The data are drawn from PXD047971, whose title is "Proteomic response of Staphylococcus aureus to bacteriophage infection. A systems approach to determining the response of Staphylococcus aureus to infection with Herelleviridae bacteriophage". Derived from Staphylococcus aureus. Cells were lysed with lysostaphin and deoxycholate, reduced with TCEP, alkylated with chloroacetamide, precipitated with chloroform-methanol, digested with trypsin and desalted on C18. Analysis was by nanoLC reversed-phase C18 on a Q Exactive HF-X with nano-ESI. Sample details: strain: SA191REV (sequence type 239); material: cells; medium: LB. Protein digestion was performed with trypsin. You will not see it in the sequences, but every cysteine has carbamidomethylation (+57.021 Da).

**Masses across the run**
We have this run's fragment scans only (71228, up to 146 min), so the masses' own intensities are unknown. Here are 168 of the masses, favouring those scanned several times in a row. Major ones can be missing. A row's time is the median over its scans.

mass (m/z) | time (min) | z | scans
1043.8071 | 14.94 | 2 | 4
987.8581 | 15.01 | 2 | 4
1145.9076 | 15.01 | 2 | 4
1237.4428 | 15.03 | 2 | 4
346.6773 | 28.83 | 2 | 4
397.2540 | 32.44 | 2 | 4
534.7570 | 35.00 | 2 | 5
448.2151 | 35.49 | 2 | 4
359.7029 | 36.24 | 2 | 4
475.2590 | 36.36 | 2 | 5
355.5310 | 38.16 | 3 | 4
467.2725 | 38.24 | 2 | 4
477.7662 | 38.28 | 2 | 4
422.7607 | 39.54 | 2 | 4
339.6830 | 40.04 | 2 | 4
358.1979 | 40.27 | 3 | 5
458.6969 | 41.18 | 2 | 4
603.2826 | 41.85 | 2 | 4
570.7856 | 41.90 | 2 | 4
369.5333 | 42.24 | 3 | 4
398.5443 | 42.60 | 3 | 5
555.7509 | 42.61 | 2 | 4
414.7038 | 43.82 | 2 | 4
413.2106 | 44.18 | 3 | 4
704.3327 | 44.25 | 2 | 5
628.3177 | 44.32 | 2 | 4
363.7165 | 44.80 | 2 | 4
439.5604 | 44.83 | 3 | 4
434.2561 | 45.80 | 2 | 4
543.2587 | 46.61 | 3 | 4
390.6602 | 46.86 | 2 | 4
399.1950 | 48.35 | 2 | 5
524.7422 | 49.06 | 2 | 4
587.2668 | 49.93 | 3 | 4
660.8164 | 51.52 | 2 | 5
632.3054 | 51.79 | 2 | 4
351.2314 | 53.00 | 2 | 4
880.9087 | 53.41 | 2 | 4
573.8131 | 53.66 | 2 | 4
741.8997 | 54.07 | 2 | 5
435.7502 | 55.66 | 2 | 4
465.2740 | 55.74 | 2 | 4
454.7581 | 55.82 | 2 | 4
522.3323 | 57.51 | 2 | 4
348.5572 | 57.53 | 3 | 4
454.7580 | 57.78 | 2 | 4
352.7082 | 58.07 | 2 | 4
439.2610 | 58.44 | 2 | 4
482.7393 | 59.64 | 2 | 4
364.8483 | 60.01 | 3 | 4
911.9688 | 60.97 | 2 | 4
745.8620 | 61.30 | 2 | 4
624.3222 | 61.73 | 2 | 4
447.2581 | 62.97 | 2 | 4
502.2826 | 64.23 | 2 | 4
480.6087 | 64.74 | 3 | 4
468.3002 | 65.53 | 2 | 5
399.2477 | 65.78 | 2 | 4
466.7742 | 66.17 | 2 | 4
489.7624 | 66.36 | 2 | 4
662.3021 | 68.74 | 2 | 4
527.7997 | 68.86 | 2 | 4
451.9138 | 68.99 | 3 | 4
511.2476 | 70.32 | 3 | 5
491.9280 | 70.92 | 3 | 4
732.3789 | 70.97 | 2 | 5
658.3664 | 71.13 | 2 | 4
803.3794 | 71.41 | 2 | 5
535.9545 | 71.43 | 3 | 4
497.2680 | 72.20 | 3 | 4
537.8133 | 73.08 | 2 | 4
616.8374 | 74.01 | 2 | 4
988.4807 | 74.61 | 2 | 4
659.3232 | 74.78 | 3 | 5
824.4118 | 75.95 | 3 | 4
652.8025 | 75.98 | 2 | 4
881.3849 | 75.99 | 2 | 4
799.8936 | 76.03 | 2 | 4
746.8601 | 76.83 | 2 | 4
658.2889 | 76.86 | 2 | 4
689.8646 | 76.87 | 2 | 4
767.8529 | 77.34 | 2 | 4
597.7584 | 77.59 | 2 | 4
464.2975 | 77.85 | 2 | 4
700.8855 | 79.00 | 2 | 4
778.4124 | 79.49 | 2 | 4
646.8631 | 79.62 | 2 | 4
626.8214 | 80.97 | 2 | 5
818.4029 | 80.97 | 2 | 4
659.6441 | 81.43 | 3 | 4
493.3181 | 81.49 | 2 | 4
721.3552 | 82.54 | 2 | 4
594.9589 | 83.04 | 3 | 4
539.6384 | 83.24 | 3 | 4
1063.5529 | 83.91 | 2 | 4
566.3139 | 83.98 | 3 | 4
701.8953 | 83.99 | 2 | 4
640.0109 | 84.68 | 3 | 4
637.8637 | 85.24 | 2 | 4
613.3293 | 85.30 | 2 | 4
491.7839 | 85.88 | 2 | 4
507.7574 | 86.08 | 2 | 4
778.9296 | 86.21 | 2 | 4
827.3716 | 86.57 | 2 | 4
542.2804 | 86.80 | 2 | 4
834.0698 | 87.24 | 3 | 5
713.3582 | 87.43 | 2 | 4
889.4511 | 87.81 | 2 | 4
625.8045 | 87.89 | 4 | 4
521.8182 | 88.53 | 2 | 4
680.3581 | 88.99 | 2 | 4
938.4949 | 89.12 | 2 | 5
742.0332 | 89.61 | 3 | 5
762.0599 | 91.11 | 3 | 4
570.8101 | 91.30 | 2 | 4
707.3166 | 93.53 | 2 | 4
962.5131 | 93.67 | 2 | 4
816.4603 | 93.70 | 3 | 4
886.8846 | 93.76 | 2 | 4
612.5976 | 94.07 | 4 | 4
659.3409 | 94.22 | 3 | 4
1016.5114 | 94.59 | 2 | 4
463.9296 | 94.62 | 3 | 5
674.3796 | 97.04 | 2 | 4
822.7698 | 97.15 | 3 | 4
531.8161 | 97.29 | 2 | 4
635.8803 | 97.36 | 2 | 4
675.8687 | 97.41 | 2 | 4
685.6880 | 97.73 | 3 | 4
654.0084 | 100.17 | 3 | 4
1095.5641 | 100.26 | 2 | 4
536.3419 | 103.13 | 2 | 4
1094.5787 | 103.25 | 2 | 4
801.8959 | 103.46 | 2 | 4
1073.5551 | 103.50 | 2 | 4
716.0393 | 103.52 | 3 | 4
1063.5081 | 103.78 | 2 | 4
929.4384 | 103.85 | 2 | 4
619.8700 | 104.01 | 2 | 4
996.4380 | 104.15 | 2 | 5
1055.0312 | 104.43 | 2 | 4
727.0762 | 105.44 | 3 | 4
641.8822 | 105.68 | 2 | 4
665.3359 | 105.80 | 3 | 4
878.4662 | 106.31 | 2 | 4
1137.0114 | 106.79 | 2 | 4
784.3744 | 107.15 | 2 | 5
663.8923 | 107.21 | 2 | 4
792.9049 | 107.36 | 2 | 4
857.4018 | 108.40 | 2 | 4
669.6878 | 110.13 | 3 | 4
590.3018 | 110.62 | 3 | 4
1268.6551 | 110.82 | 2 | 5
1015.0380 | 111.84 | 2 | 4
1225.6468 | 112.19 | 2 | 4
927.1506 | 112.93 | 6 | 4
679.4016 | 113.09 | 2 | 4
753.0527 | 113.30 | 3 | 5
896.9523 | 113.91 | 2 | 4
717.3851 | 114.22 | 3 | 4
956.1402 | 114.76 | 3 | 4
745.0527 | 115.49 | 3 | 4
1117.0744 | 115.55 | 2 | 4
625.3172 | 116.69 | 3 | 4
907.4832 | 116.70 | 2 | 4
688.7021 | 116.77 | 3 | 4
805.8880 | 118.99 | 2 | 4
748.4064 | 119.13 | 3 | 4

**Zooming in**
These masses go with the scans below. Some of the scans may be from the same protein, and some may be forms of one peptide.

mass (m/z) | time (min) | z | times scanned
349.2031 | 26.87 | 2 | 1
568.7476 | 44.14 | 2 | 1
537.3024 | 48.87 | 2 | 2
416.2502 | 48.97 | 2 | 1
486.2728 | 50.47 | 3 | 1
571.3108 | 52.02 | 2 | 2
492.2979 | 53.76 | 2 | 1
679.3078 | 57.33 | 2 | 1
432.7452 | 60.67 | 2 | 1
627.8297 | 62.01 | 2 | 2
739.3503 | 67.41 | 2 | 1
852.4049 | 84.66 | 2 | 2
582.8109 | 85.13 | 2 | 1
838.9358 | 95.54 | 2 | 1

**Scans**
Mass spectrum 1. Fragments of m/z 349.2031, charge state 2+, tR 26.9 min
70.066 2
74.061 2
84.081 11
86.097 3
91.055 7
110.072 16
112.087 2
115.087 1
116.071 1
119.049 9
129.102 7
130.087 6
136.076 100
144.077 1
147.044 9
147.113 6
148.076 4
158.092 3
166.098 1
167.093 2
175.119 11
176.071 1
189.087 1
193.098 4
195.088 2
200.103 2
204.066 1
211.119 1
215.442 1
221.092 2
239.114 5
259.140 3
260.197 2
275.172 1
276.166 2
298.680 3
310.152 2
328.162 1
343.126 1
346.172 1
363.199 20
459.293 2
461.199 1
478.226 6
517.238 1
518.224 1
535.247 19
ID: HTIAGAK (prob. 0.80)
Assigned peaks:
| m/z | ion |
|---|---|
| 147.113 | y(1) |
| 275.172 | y(3) |
| 459.293 | y(5) |
| 239.114 | b(2) |
| 129.102 | y(1)-H2O |
| 130.087 | y(1)-NH3 |
| 211.119 | a(2) |
| 74.061 | T immonium |
| 84.081 | K-NH3 immonium |
| 86.097 | L/I immonium |
| 110.072 | H immonium |

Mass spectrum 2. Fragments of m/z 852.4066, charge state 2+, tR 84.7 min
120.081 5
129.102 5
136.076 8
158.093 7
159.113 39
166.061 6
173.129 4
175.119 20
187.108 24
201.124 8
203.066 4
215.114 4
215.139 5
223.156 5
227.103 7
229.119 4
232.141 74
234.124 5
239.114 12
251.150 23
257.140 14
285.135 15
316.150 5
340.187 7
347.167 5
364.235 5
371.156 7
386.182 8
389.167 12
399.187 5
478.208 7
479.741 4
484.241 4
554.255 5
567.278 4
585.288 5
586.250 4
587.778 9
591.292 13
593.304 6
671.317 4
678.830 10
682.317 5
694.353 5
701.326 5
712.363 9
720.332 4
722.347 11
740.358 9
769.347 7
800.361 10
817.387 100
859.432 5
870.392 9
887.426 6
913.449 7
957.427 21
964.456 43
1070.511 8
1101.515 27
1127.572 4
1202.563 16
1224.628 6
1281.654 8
ID: SVSDLTHFPEIMDGR (prob. 0.99)
Assigned peaks:
| m/z | ion |
|---|---|
| 175.119 | y(1) |
| 232.141 | y(2) |
| 347.167 | y(3) |
| 478.208 | y(4) |
| 591.292 | y(5) |
| 720.332 | y(6) |
| 817.387 | y(7) |
| 964.456 | y(8) |
| 1101.515 | y(9) |
| 1202.563 | y(10) |
| 187.108 | b(2) |
| 389.167 | b(4) |
| 740.358 | b(7) |
| 887.426 | b(8) |
| 158.093 | y(1)-NH3 |
| 215.114 | y(2)-NH3 |
| 800.361 | y(7)-NH3 |
| 371.156 | b(4)-H2O |
| 484.241 | b(5)-H2O |
| 585.288 | b(6)-H2O |
| 722.347 | b(7)-H2O |
| 159.113 | a(2) |
| 712.363 | a(7) |
| 859.432 | a(8) |
| 201.124 | int. DL-CO |
| 203.066 | int. SD |
| 215.139 | int. LT |
| 227.103 | int. PE |
| 229.119 | int. DL |
| 239.114 | int. TH |
| 257.140 | int. HF-CO |
| 285.135 | int. HF |
| 316.150 | int. SDL |
| 340.187 | int. PEI |
| 386.182 | int. THF |
| 120.081 | F immonium |

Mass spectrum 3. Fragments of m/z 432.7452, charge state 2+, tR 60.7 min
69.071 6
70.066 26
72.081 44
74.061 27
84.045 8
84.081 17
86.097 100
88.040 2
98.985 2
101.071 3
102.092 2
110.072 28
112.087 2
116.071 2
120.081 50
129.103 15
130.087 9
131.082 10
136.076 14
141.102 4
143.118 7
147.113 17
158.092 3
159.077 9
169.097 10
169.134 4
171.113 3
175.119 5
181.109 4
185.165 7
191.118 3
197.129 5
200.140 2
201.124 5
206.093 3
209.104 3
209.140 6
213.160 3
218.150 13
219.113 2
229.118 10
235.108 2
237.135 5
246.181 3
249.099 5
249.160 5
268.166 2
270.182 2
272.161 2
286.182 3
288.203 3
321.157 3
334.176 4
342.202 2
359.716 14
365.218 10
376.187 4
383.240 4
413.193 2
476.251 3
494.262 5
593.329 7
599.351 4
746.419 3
ID: TGIVEFAK (prob. 0.99)
Assigned peaks:
| m/z | ion |
|---|---|
| 147.113 | y(1) |
| 218.150 | y(2) |
| 365.218 | y(3) |
| 494.262 | y(4) |
| 593.329 | y(5) |
| 159.077 | b(2) |
| 272.161 | b(3) |
| 129.103 | y(1)-H2O |
| 130.087 | y(1)-NH3 |
| 200.140 | y(2)-H2O |
| 201.124 | y(2)-NH3 |
| 476.251 | y(4)-H2O |
| 74.061 | a(1) |
| 131.082 | a(2) |
| 143.118 | int. GI-CO |
| 171.113 | int. GI |
| 185.165 | int. IV-CO |
| 191.118 | int. FA-CO |
| 213.160 | int. IV |
| 219.113 | int. FA |
| 229.118 | int. VE |
| 270.182 | int. GIV |
| 342.202 | int. IVE |
| 376.187 | int. VEF |
| 72.081 | V immonium |
| 84.045 | E-H2O immonium |
| 84.081 | K-NH3 immonium |
| 86.097 | L/I immonium |
| 120.081 | F immonium |

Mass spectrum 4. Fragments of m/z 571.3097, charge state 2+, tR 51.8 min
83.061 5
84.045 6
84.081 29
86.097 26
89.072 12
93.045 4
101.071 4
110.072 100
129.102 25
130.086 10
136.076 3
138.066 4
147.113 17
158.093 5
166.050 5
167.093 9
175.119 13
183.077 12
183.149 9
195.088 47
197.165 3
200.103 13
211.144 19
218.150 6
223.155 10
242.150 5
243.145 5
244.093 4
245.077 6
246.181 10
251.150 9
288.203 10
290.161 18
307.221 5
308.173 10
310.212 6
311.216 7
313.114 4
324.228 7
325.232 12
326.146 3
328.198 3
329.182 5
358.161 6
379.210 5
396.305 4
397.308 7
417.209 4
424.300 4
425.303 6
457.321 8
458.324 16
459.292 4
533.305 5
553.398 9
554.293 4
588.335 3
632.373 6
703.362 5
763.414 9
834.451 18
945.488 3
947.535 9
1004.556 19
ID: HGIAMVVTGTR (prob. 0.99)
Assigned peaks:
| m/z | ion |
|---|---|
| 175.119 | y(1) |
| 533.305 | y(5) |
| 632.373 | y(6) |
| 763.414 | y(7) |
| 834.451 | y(8) |
| 947.535 | y(9) |
| 1004.556 | y(10) |
| 195.088 | b(2) |
| 308.173 | b(3) |
| 379.210 | b(4) |
| 158.093 | y(1)-NH3 |
| 417.209 | y(4)-NH3 |
| 290.161 | b(3)-H2O |
| 167.093 | a(2) |
| 242.150 | int. GIA |
| 86.097 | L/I immonium |
| 110.072 | H immonium |

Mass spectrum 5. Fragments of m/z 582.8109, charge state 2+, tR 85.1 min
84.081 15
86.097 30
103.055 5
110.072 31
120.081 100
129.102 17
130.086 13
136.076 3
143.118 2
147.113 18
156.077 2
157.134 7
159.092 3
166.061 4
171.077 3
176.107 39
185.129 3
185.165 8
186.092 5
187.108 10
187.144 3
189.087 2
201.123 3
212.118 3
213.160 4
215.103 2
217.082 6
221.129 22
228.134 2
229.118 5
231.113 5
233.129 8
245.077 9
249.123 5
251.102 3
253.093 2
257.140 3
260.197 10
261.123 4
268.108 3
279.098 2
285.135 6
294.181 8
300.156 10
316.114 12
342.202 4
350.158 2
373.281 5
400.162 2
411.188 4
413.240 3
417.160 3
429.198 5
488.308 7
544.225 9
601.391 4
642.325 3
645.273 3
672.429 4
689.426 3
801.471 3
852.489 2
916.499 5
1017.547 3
ID: FTDEALDILK (prob. 0.99)
Assigned peaks:
| m/z | ion |
|---|---|
| 147.113 | y(1) |
| 260.197 | y(2) |
| 373.281 | y(3) |
| 488.308 | y(4) |
| 601.391 | y(5) |
| 672.429 | y(6) |
| 801.471 | y(7) |
| 916.499 | y(8) |
| 1017.547 | y(9) |
| 249.123 | b(2) |
| 129.102 | y(1)-H2O |
| 130.086 | y(1)-NH3 |
| 231.113 | b(2)-H2O |
| 221.129 | a(2) |
| 157.134 | int. AL-CO |
| 185.129 | int. AL |
| 189.087 | int. TD-CO |
| 201.123 | int. LD-CO |
| 217.082 | int. TD |
| 229.118 | int. LD |
| 245.077 | int. DE |
| 300.156 | int. ALD |
| 316.114 | int. DEA |
| 342.202 | int. LDI |
| 413.240 | int. ALDI |
| 417.160 | int. TDEA |
| 429.198 | int. DEAL |
| 84.081 | K-NH3 immonium |
| 86.097 | L/I immonium |
| 120.081 | F immonium |

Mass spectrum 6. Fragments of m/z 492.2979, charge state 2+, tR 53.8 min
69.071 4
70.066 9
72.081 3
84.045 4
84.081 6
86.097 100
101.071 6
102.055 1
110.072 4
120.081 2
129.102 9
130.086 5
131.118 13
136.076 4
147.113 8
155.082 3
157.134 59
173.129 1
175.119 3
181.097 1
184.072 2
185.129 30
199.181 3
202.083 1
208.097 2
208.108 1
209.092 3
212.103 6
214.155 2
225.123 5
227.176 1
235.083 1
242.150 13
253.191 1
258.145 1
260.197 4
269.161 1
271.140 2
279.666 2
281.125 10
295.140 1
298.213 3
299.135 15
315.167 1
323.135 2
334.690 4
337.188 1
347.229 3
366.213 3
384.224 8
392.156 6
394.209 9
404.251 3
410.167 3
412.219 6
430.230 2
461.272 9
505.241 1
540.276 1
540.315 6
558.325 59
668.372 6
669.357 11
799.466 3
ID: AIIQPGGSIK (prob. 0.99)
Assigned peaks:
| m/z | ion |
|---|---|
| 147.113 | y(1) |
| 260.197 | y(2) |
| 347.229 | y(3) |
| 404.251 | y(4) |
| 461.272 | y(5) |
| 558.325 | y(6) |
| 279.666 | y(6)^2 |
| 799.466 | y(8) |
| 185.129 | b(2) |
| 298.213 | b(3) |
| 129.102 | y(1)-H2O |
| 130.086 | y(1)-NH3 |
| 540.315 | y(6)-H2O |
| 668.372 | y(7)-H2O |
| 669.357 | y(7)-NH3 |
| 334.690 | y(7)-H2O^2 |
| 157.134 | a(2) |
| 155.082 | int. PG |
| 184.072 | int. GGS-H2O |
| 199.181 | int. II-CO |
| 202.083 | int. GGS |
| 212.103 | int. PGG |
| 214.155 | int. IQ-CO |
| 227.176 | int. II |
| 242.150 | int. IQ |
| 258.145 | int. GSI |
| 299.135 | int. PGGS |
| 315.167 | int. GGSI |
| 412.219 | int. PGGSI |
| 70.066 | P immonium |
| 84.045 | Q-NH3 immonium |
| 84.081 | K-NH3 immonium |
| 86.097 | L/I immonium |
| 101.071 | Q immonium |

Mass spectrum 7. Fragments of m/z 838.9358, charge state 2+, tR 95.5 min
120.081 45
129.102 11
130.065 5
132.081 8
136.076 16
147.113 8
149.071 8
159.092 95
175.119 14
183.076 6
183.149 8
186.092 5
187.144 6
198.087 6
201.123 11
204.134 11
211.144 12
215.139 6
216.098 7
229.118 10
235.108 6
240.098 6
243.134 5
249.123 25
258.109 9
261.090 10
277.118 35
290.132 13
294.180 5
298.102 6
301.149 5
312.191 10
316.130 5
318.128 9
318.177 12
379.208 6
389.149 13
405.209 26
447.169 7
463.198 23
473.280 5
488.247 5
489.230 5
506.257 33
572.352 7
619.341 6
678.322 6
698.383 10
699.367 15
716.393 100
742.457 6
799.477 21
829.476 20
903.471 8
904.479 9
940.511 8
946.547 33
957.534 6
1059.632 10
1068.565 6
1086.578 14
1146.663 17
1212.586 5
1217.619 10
ID: EADSQSIFGGIVALNR (prob. 0.99)
Assigned peaks:
| m/z | ion |
|---|---|
| 175.119 | y(1) |
| 473.280 | y(4) |
| 572.352 | y(5) |
| 742.457 | y(7) |
| 799.477 | y(8) |
| 946.547 | y(9) |
| 1059.632 | y(10) |
| 1146.663 | y(11) |
| 183.076 | b(2)-H2O |
| 298.102 | b(3)-H2O |
| 120.081 | F immonium |

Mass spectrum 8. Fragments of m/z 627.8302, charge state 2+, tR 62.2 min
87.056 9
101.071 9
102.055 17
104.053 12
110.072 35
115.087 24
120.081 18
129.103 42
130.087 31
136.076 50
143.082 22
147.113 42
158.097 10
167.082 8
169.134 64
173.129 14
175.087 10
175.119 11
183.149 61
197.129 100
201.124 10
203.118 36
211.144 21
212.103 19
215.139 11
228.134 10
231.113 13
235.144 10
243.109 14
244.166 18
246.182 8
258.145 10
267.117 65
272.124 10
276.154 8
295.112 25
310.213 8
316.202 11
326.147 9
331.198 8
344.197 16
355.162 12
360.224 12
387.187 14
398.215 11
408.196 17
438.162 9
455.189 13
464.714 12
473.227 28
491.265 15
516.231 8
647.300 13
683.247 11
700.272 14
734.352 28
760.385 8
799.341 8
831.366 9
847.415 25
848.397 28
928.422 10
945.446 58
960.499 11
ID: VPLPNGGEMNVK (prob. 0.99)
Assigned peaks:
| m/z | ion |
|---|---|
| 147.113 | y(1) |
| 246.182 | y(2) |
| 360.224 | y(3) |
| 491.265 | y(4) |
| 734.352 | y(7) |
| 848.397 | y(8) |
| 945.446 | y(9) |
| 473.227 | y(9)^2 |
| 197.129 | b(2) |
| 310.213 | b(3) |
| 129.103 | y(1)-H2O |
| 130.087 | y(1)-NH3 |
| 831.366 | y(8)-NH3 |
| 928.422 | y(9)-NH3 |
| 464.714 | y(9)-NH3^2 |
| 169.134 | a(2) |
| 326.147 | int. PNGG |
| 455.189 | int. PNGGE |
| 87.056 | N immonium |
| 102.055 | E immonium |
| 104.053 | M immonium |

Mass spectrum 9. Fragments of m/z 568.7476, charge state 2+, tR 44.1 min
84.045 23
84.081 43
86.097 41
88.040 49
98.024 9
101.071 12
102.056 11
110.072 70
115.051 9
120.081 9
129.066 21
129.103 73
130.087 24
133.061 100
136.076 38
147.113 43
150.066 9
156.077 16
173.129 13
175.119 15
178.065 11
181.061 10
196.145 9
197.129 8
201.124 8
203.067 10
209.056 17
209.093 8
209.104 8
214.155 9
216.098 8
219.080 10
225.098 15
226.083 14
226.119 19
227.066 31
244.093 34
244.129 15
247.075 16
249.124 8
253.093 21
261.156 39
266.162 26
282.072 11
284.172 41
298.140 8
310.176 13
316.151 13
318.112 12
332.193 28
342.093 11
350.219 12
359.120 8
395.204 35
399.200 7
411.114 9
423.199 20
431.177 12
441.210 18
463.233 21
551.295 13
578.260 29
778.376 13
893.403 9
ID: DQDSIDMANK (prob. 0.98)
Assigned peaks:
| m/z | ion |
|---|---|
| 147.113 | y(1) |
| 261.156 | y(2) |
| 332.193 | y(3) |
| 463.233 | y(4) |
| 578.260 | y(5) |
| 778.376 | y(7) |
| 893.403 | y(8) |
| 244.093 | b(2) |
| 359.120 | b(3) |
| 129.103 | y(1)-H2O |
| 130.087 | y(1)-NH3 |
| 244.129 | y(2)-NH3 |
| 226.083 | b(2)-H2O |
| 227.066 | b(2)-NH3 |
| 342.093 | b(3)-NH3 |
| 88.040 | a(1) |
| 216.098 | a(2) |
| 298.140 | int. DSI-H2O |
| 316.151 | int. DSI |
| 318.112 | int. DMA |
| 431.177 | int. DSID |
| 84.045 | Q-NH3 immonium |
| 84.081 | K-NH3 immonium |
| 86.097 | L/I immonium |
| 101.071 | Q immonium |

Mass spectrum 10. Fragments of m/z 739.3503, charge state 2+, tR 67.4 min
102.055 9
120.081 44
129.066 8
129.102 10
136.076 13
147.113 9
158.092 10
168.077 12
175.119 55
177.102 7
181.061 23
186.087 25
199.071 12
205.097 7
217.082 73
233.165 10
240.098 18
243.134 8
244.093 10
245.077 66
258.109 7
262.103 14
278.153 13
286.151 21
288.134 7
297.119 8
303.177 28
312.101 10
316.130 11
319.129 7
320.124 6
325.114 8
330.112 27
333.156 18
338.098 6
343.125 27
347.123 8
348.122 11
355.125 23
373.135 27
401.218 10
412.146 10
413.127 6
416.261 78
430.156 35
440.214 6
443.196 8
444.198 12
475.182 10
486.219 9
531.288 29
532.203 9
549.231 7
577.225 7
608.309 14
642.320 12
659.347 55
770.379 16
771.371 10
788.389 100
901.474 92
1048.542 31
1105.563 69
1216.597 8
ID: DEQGFIEQDIQR (prob. 0.99)
Assigned peaks:
| m/z | ion |
|---|---|
| 175.119 | y(1) |
| 303.177 | y(2) |
| 416.261 | y(3) |
| 531.288 | y(4) |
| 659.347 | y(5) |
| 788.389 | y(6) |
| 901.474 | y(7) |
| 1048.542 | y(8) |
| 1105.563 | y(9) |
| 245.077 | b(2) |
| 373.135 | b(3) |
| 430.156 | b(4) |
| 577.225 | b(5) |
| 158.092 | y(1)-NH3 |
| 286.151 | y(2)-NH3 |
| 642.320 | y(5)-NH3 |
| 770.379 | y(6)-H2O |
| 1216.597 | y(10)-NH3 |
| 608.309 | y(10)-H2O^2 |
| 355.125 | b(3)-H2O |
| 412.146 | b(4)-H2O |
| 413.127 | b(4)-NH3 |
| 217.082 | a(2) |
| 549.231 | a(5) |
| 177.102 | int. GF-CO |
| 186.087 | int. QG |
| 205.097 | int. GF |
| 240.098 | int. EQ-H2O |
| 243.134 | int. IE |
| 244.093 | int. QD |
| 258.109 | int. EQ |
| 333.156 | int. QGF |
| 486.219 | int. IEQD |
| 102.055 | E immonium |
| 120.081 | F immonium |

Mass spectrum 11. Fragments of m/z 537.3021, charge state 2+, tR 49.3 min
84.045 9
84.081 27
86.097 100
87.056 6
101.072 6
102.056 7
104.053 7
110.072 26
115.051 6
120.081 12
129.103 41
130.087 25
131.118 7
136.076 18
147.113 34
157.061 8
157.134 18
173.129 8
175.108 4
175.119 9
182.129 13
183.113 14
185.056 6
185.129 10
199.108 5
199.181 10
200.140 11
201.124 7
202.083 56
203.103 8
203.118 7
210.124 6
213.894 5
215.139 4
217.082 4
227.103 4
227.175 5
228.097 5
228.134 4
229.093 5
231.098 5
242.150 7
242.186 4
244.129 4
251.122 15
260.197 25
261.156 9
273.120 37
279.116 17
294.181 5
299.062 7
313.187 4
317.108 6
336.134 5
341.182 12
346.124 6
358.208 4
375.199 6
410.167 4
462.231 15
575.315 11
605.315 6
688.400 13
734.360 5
ID: SNAIILSNNK (prob. 0.99)
Assigned peaks:
| m/z | ion |
|---|---|
| 147.113 | y(1) |
| 261.156 | y(2) |
| 375.199 | y(3) |
| 462.231 | y(4) |
| 575.315 | y(5) |
| 688.400 | y(6) |
| 202.083 | b(2) |
| 273.120 | b(3) |
| 129.103 | y(1)-H2O |
| 130.087 | y(1)-NH3 |
| 244.129 | y(2)-NH3 |
| 185.056 | b(2)-NH3 |
| 84.081 | K-NH3 immonium |
| 86.097 | L/I immonium |
| 87.056 | N immonium |

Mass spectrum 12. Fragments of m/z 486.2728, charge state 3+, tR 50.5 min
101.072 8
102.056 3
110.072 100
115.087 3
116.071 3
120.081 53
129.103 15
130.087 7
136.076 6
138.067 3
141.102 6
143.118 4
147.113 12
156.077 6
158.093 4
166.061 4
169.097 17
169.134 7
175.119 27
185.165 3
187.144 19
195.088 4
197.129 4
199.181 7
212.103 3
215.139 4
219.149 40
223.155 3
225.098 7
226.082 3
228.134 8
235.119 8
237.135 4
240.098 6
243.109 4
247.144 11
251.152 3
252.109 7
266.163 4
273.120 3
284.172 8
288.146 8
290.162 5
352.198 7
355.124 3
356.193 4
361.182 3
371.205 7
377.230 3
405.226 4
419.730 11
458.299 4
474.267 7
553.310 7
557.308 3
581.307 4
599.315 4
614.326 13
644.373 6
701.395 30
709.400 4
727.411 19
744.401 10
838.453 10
ID: TLHPAVHGGILADR (prob. 0.99)
Assigned peaks:
| m/z | ion |
|---|---|
| 175.119 | y(1) |
| 361.182 | y(3) |
| 474.267 | y(4) |
| 644.373 | y(6) |
| 701.395 | y(7) |
| 838.453 | y(8) |
| 419.730 | y(8)^2 |
| 553.310 | y(11)^2 |
| 215.139 | b(2) |
| 352.198 | b(3) |
| 158.093 | y(1)-NH3 |
| 273.120 | y(2)-NH3 |
| 197.129 | b(2)-H2O |
| 187.144 | a(2) |
| 228.134 | int. GGI |
| 252.109 | int. HGG |
| 405.226 | int. HPAV |
| 110.072 | H immonium |

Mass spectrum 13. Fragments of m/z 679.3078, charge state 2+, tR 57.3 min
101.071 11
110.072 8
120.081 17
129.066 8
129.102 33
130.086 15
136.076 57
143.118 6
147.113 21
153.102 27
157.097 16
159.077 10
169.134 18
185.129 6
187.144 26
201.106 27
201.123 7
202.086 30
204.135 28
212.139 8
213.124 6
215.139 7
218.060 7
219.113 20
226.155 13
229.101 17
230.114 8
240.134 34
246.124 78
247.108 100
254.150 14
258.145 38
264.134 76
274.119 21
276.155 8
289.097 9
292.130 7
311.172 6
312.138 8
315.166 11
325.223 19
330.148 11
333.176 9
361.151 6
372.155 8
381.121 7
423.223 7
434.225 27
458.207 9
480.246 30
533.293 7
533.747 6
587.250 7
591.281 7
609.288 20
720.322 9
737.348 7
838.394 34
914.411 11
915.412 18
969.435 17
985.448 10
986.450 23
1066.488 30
ID: QYPMTQEGFEK (prob. 0.99)
Assigned peaks:
| m/z | ion |
|---|---|
| 147.113 | y(1) |
| 276.155 | y(2) |
| 423.223 | y(3) |
| 480.246 | y(4) |
| 609.288 | y(5) |
| 737.348 | y(6) |
| 838.394 | y(7) |
| 969.435 | y(8) |
| 1066.488 | y(9) |
| 533.747 | y(9)^2 |
| 292.130 | b(2) |
| 129.102 | y(1)-H2O |
| 130.086 | y(1)-NH3 |
| 258.145 | y(2)-H2O |
| 591.281 | y(5)-H2O |
| 720.322 | y(6)-NH3 |
| 274.119 | b(2)-H2O |
| 372.155 | b(3)-NH3 |
| 101.071 | a(1) |
| 264.134 | a(2) |
| 312.138 | int. PMT-H2O |
| 330.148 | int. PMT |
| 361.151 | int. MTQ |
| 458.207 | int. PMTQ |
| 587.250 | int. PMTQE |
| 120.081 | F immonium |
| 136.076 | Y immonium |

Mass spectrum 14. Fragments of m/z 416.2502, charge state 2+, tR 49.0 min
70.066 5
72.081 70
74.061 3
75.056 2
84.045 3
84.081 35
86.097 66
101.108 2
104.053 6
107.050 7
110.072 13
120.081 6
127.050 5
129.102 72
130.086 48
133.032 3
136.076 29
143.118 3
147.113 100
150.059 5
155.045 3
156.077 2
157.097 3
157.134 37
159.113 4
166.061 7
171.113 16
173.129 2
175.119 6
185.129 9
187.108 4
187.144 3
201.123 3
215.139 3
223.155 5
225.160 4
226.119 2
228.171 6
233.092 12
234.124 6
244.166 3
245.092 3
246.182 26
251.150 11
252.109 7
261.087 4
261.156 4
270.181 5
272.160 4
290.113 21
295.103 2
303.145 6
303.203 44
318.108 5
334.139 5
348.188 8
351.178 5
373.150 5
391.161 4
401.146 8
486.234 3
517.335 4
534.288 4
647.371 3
ID: AILSVSNK (prob. 0.50)
Assigned peaks:
| m/z | ion |
|---|---|
| 147.113 | y(1) |
| 261.156 | y(2) |
| 348.188 | y(3) |
| 534.288 | y(5) |
| 647.371 | y(6) |
| 185.129 | b(2) |
| 129.102 | y(1)-H2O |
| 130.086 | y(1)-NH3 |
| 157.134 | a(2) |
| 159.113 | int. SV-CO |
| 173.129 | int. LS-CO |
| 187.108 | int. SV |
| 201.123 | int. LS |
| 72.081 | V immonium |
| 84.081 | K-NH3 immonium |
| 86.097 | L/I immonium |
| 101.108 | K immonium |

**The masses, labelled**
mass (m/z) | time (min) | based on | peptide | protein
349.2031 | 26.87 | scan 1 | HTIAGAK (uncertain) | purH, if the peptide is right
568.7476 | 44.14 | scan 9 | DQDSIDMANK | purH
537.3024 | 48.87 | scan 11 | SNAIILSNNK | purH
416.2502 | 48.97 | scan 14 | AILSVSNK (only a guess) | purH, if the peptide is right
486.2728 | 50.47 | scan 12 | TLHPAVHGGILADR | purH
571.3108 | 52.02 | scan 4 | HGIAMVVTGTR | purH
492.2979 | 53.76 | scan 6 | AIIQPGGSIK | purH
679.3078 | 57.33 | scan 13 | QYPMTQEGFEK | greA
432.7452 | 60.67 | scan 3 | TGIVEFAK | purH
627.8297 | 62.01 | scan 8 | VPLPNGGEMNVK | greA
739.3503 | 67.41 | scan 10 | DEQGFIEQDIQR | greA
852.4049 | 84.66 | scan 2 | SVSDLTHFPEIMDGR | purH
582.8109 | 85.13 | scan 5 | FTDEALDILK | purH
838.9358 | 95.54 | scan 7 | EADSQSIFGGIVALNR | purH

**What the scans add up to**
- Scans 2, 3, 4, 5, 6, 7, 9, 11 and 12: 9 peptides of Bifunctional purine biosynthesis protein PurH (purH, P67543). These scans cover residues 12-19, 47-61, 64-77, 277-292, 315-324, 395-404 and 458-488 of its 492 residues. Scans 1 and 14 may belong here too.
- Scans 8, 10 and 13: 3 peptides of Transcription elongation factor GreA (greA, P64283). These scans cover residues 6-16, 56-67 and 142-153 of its 158 residues.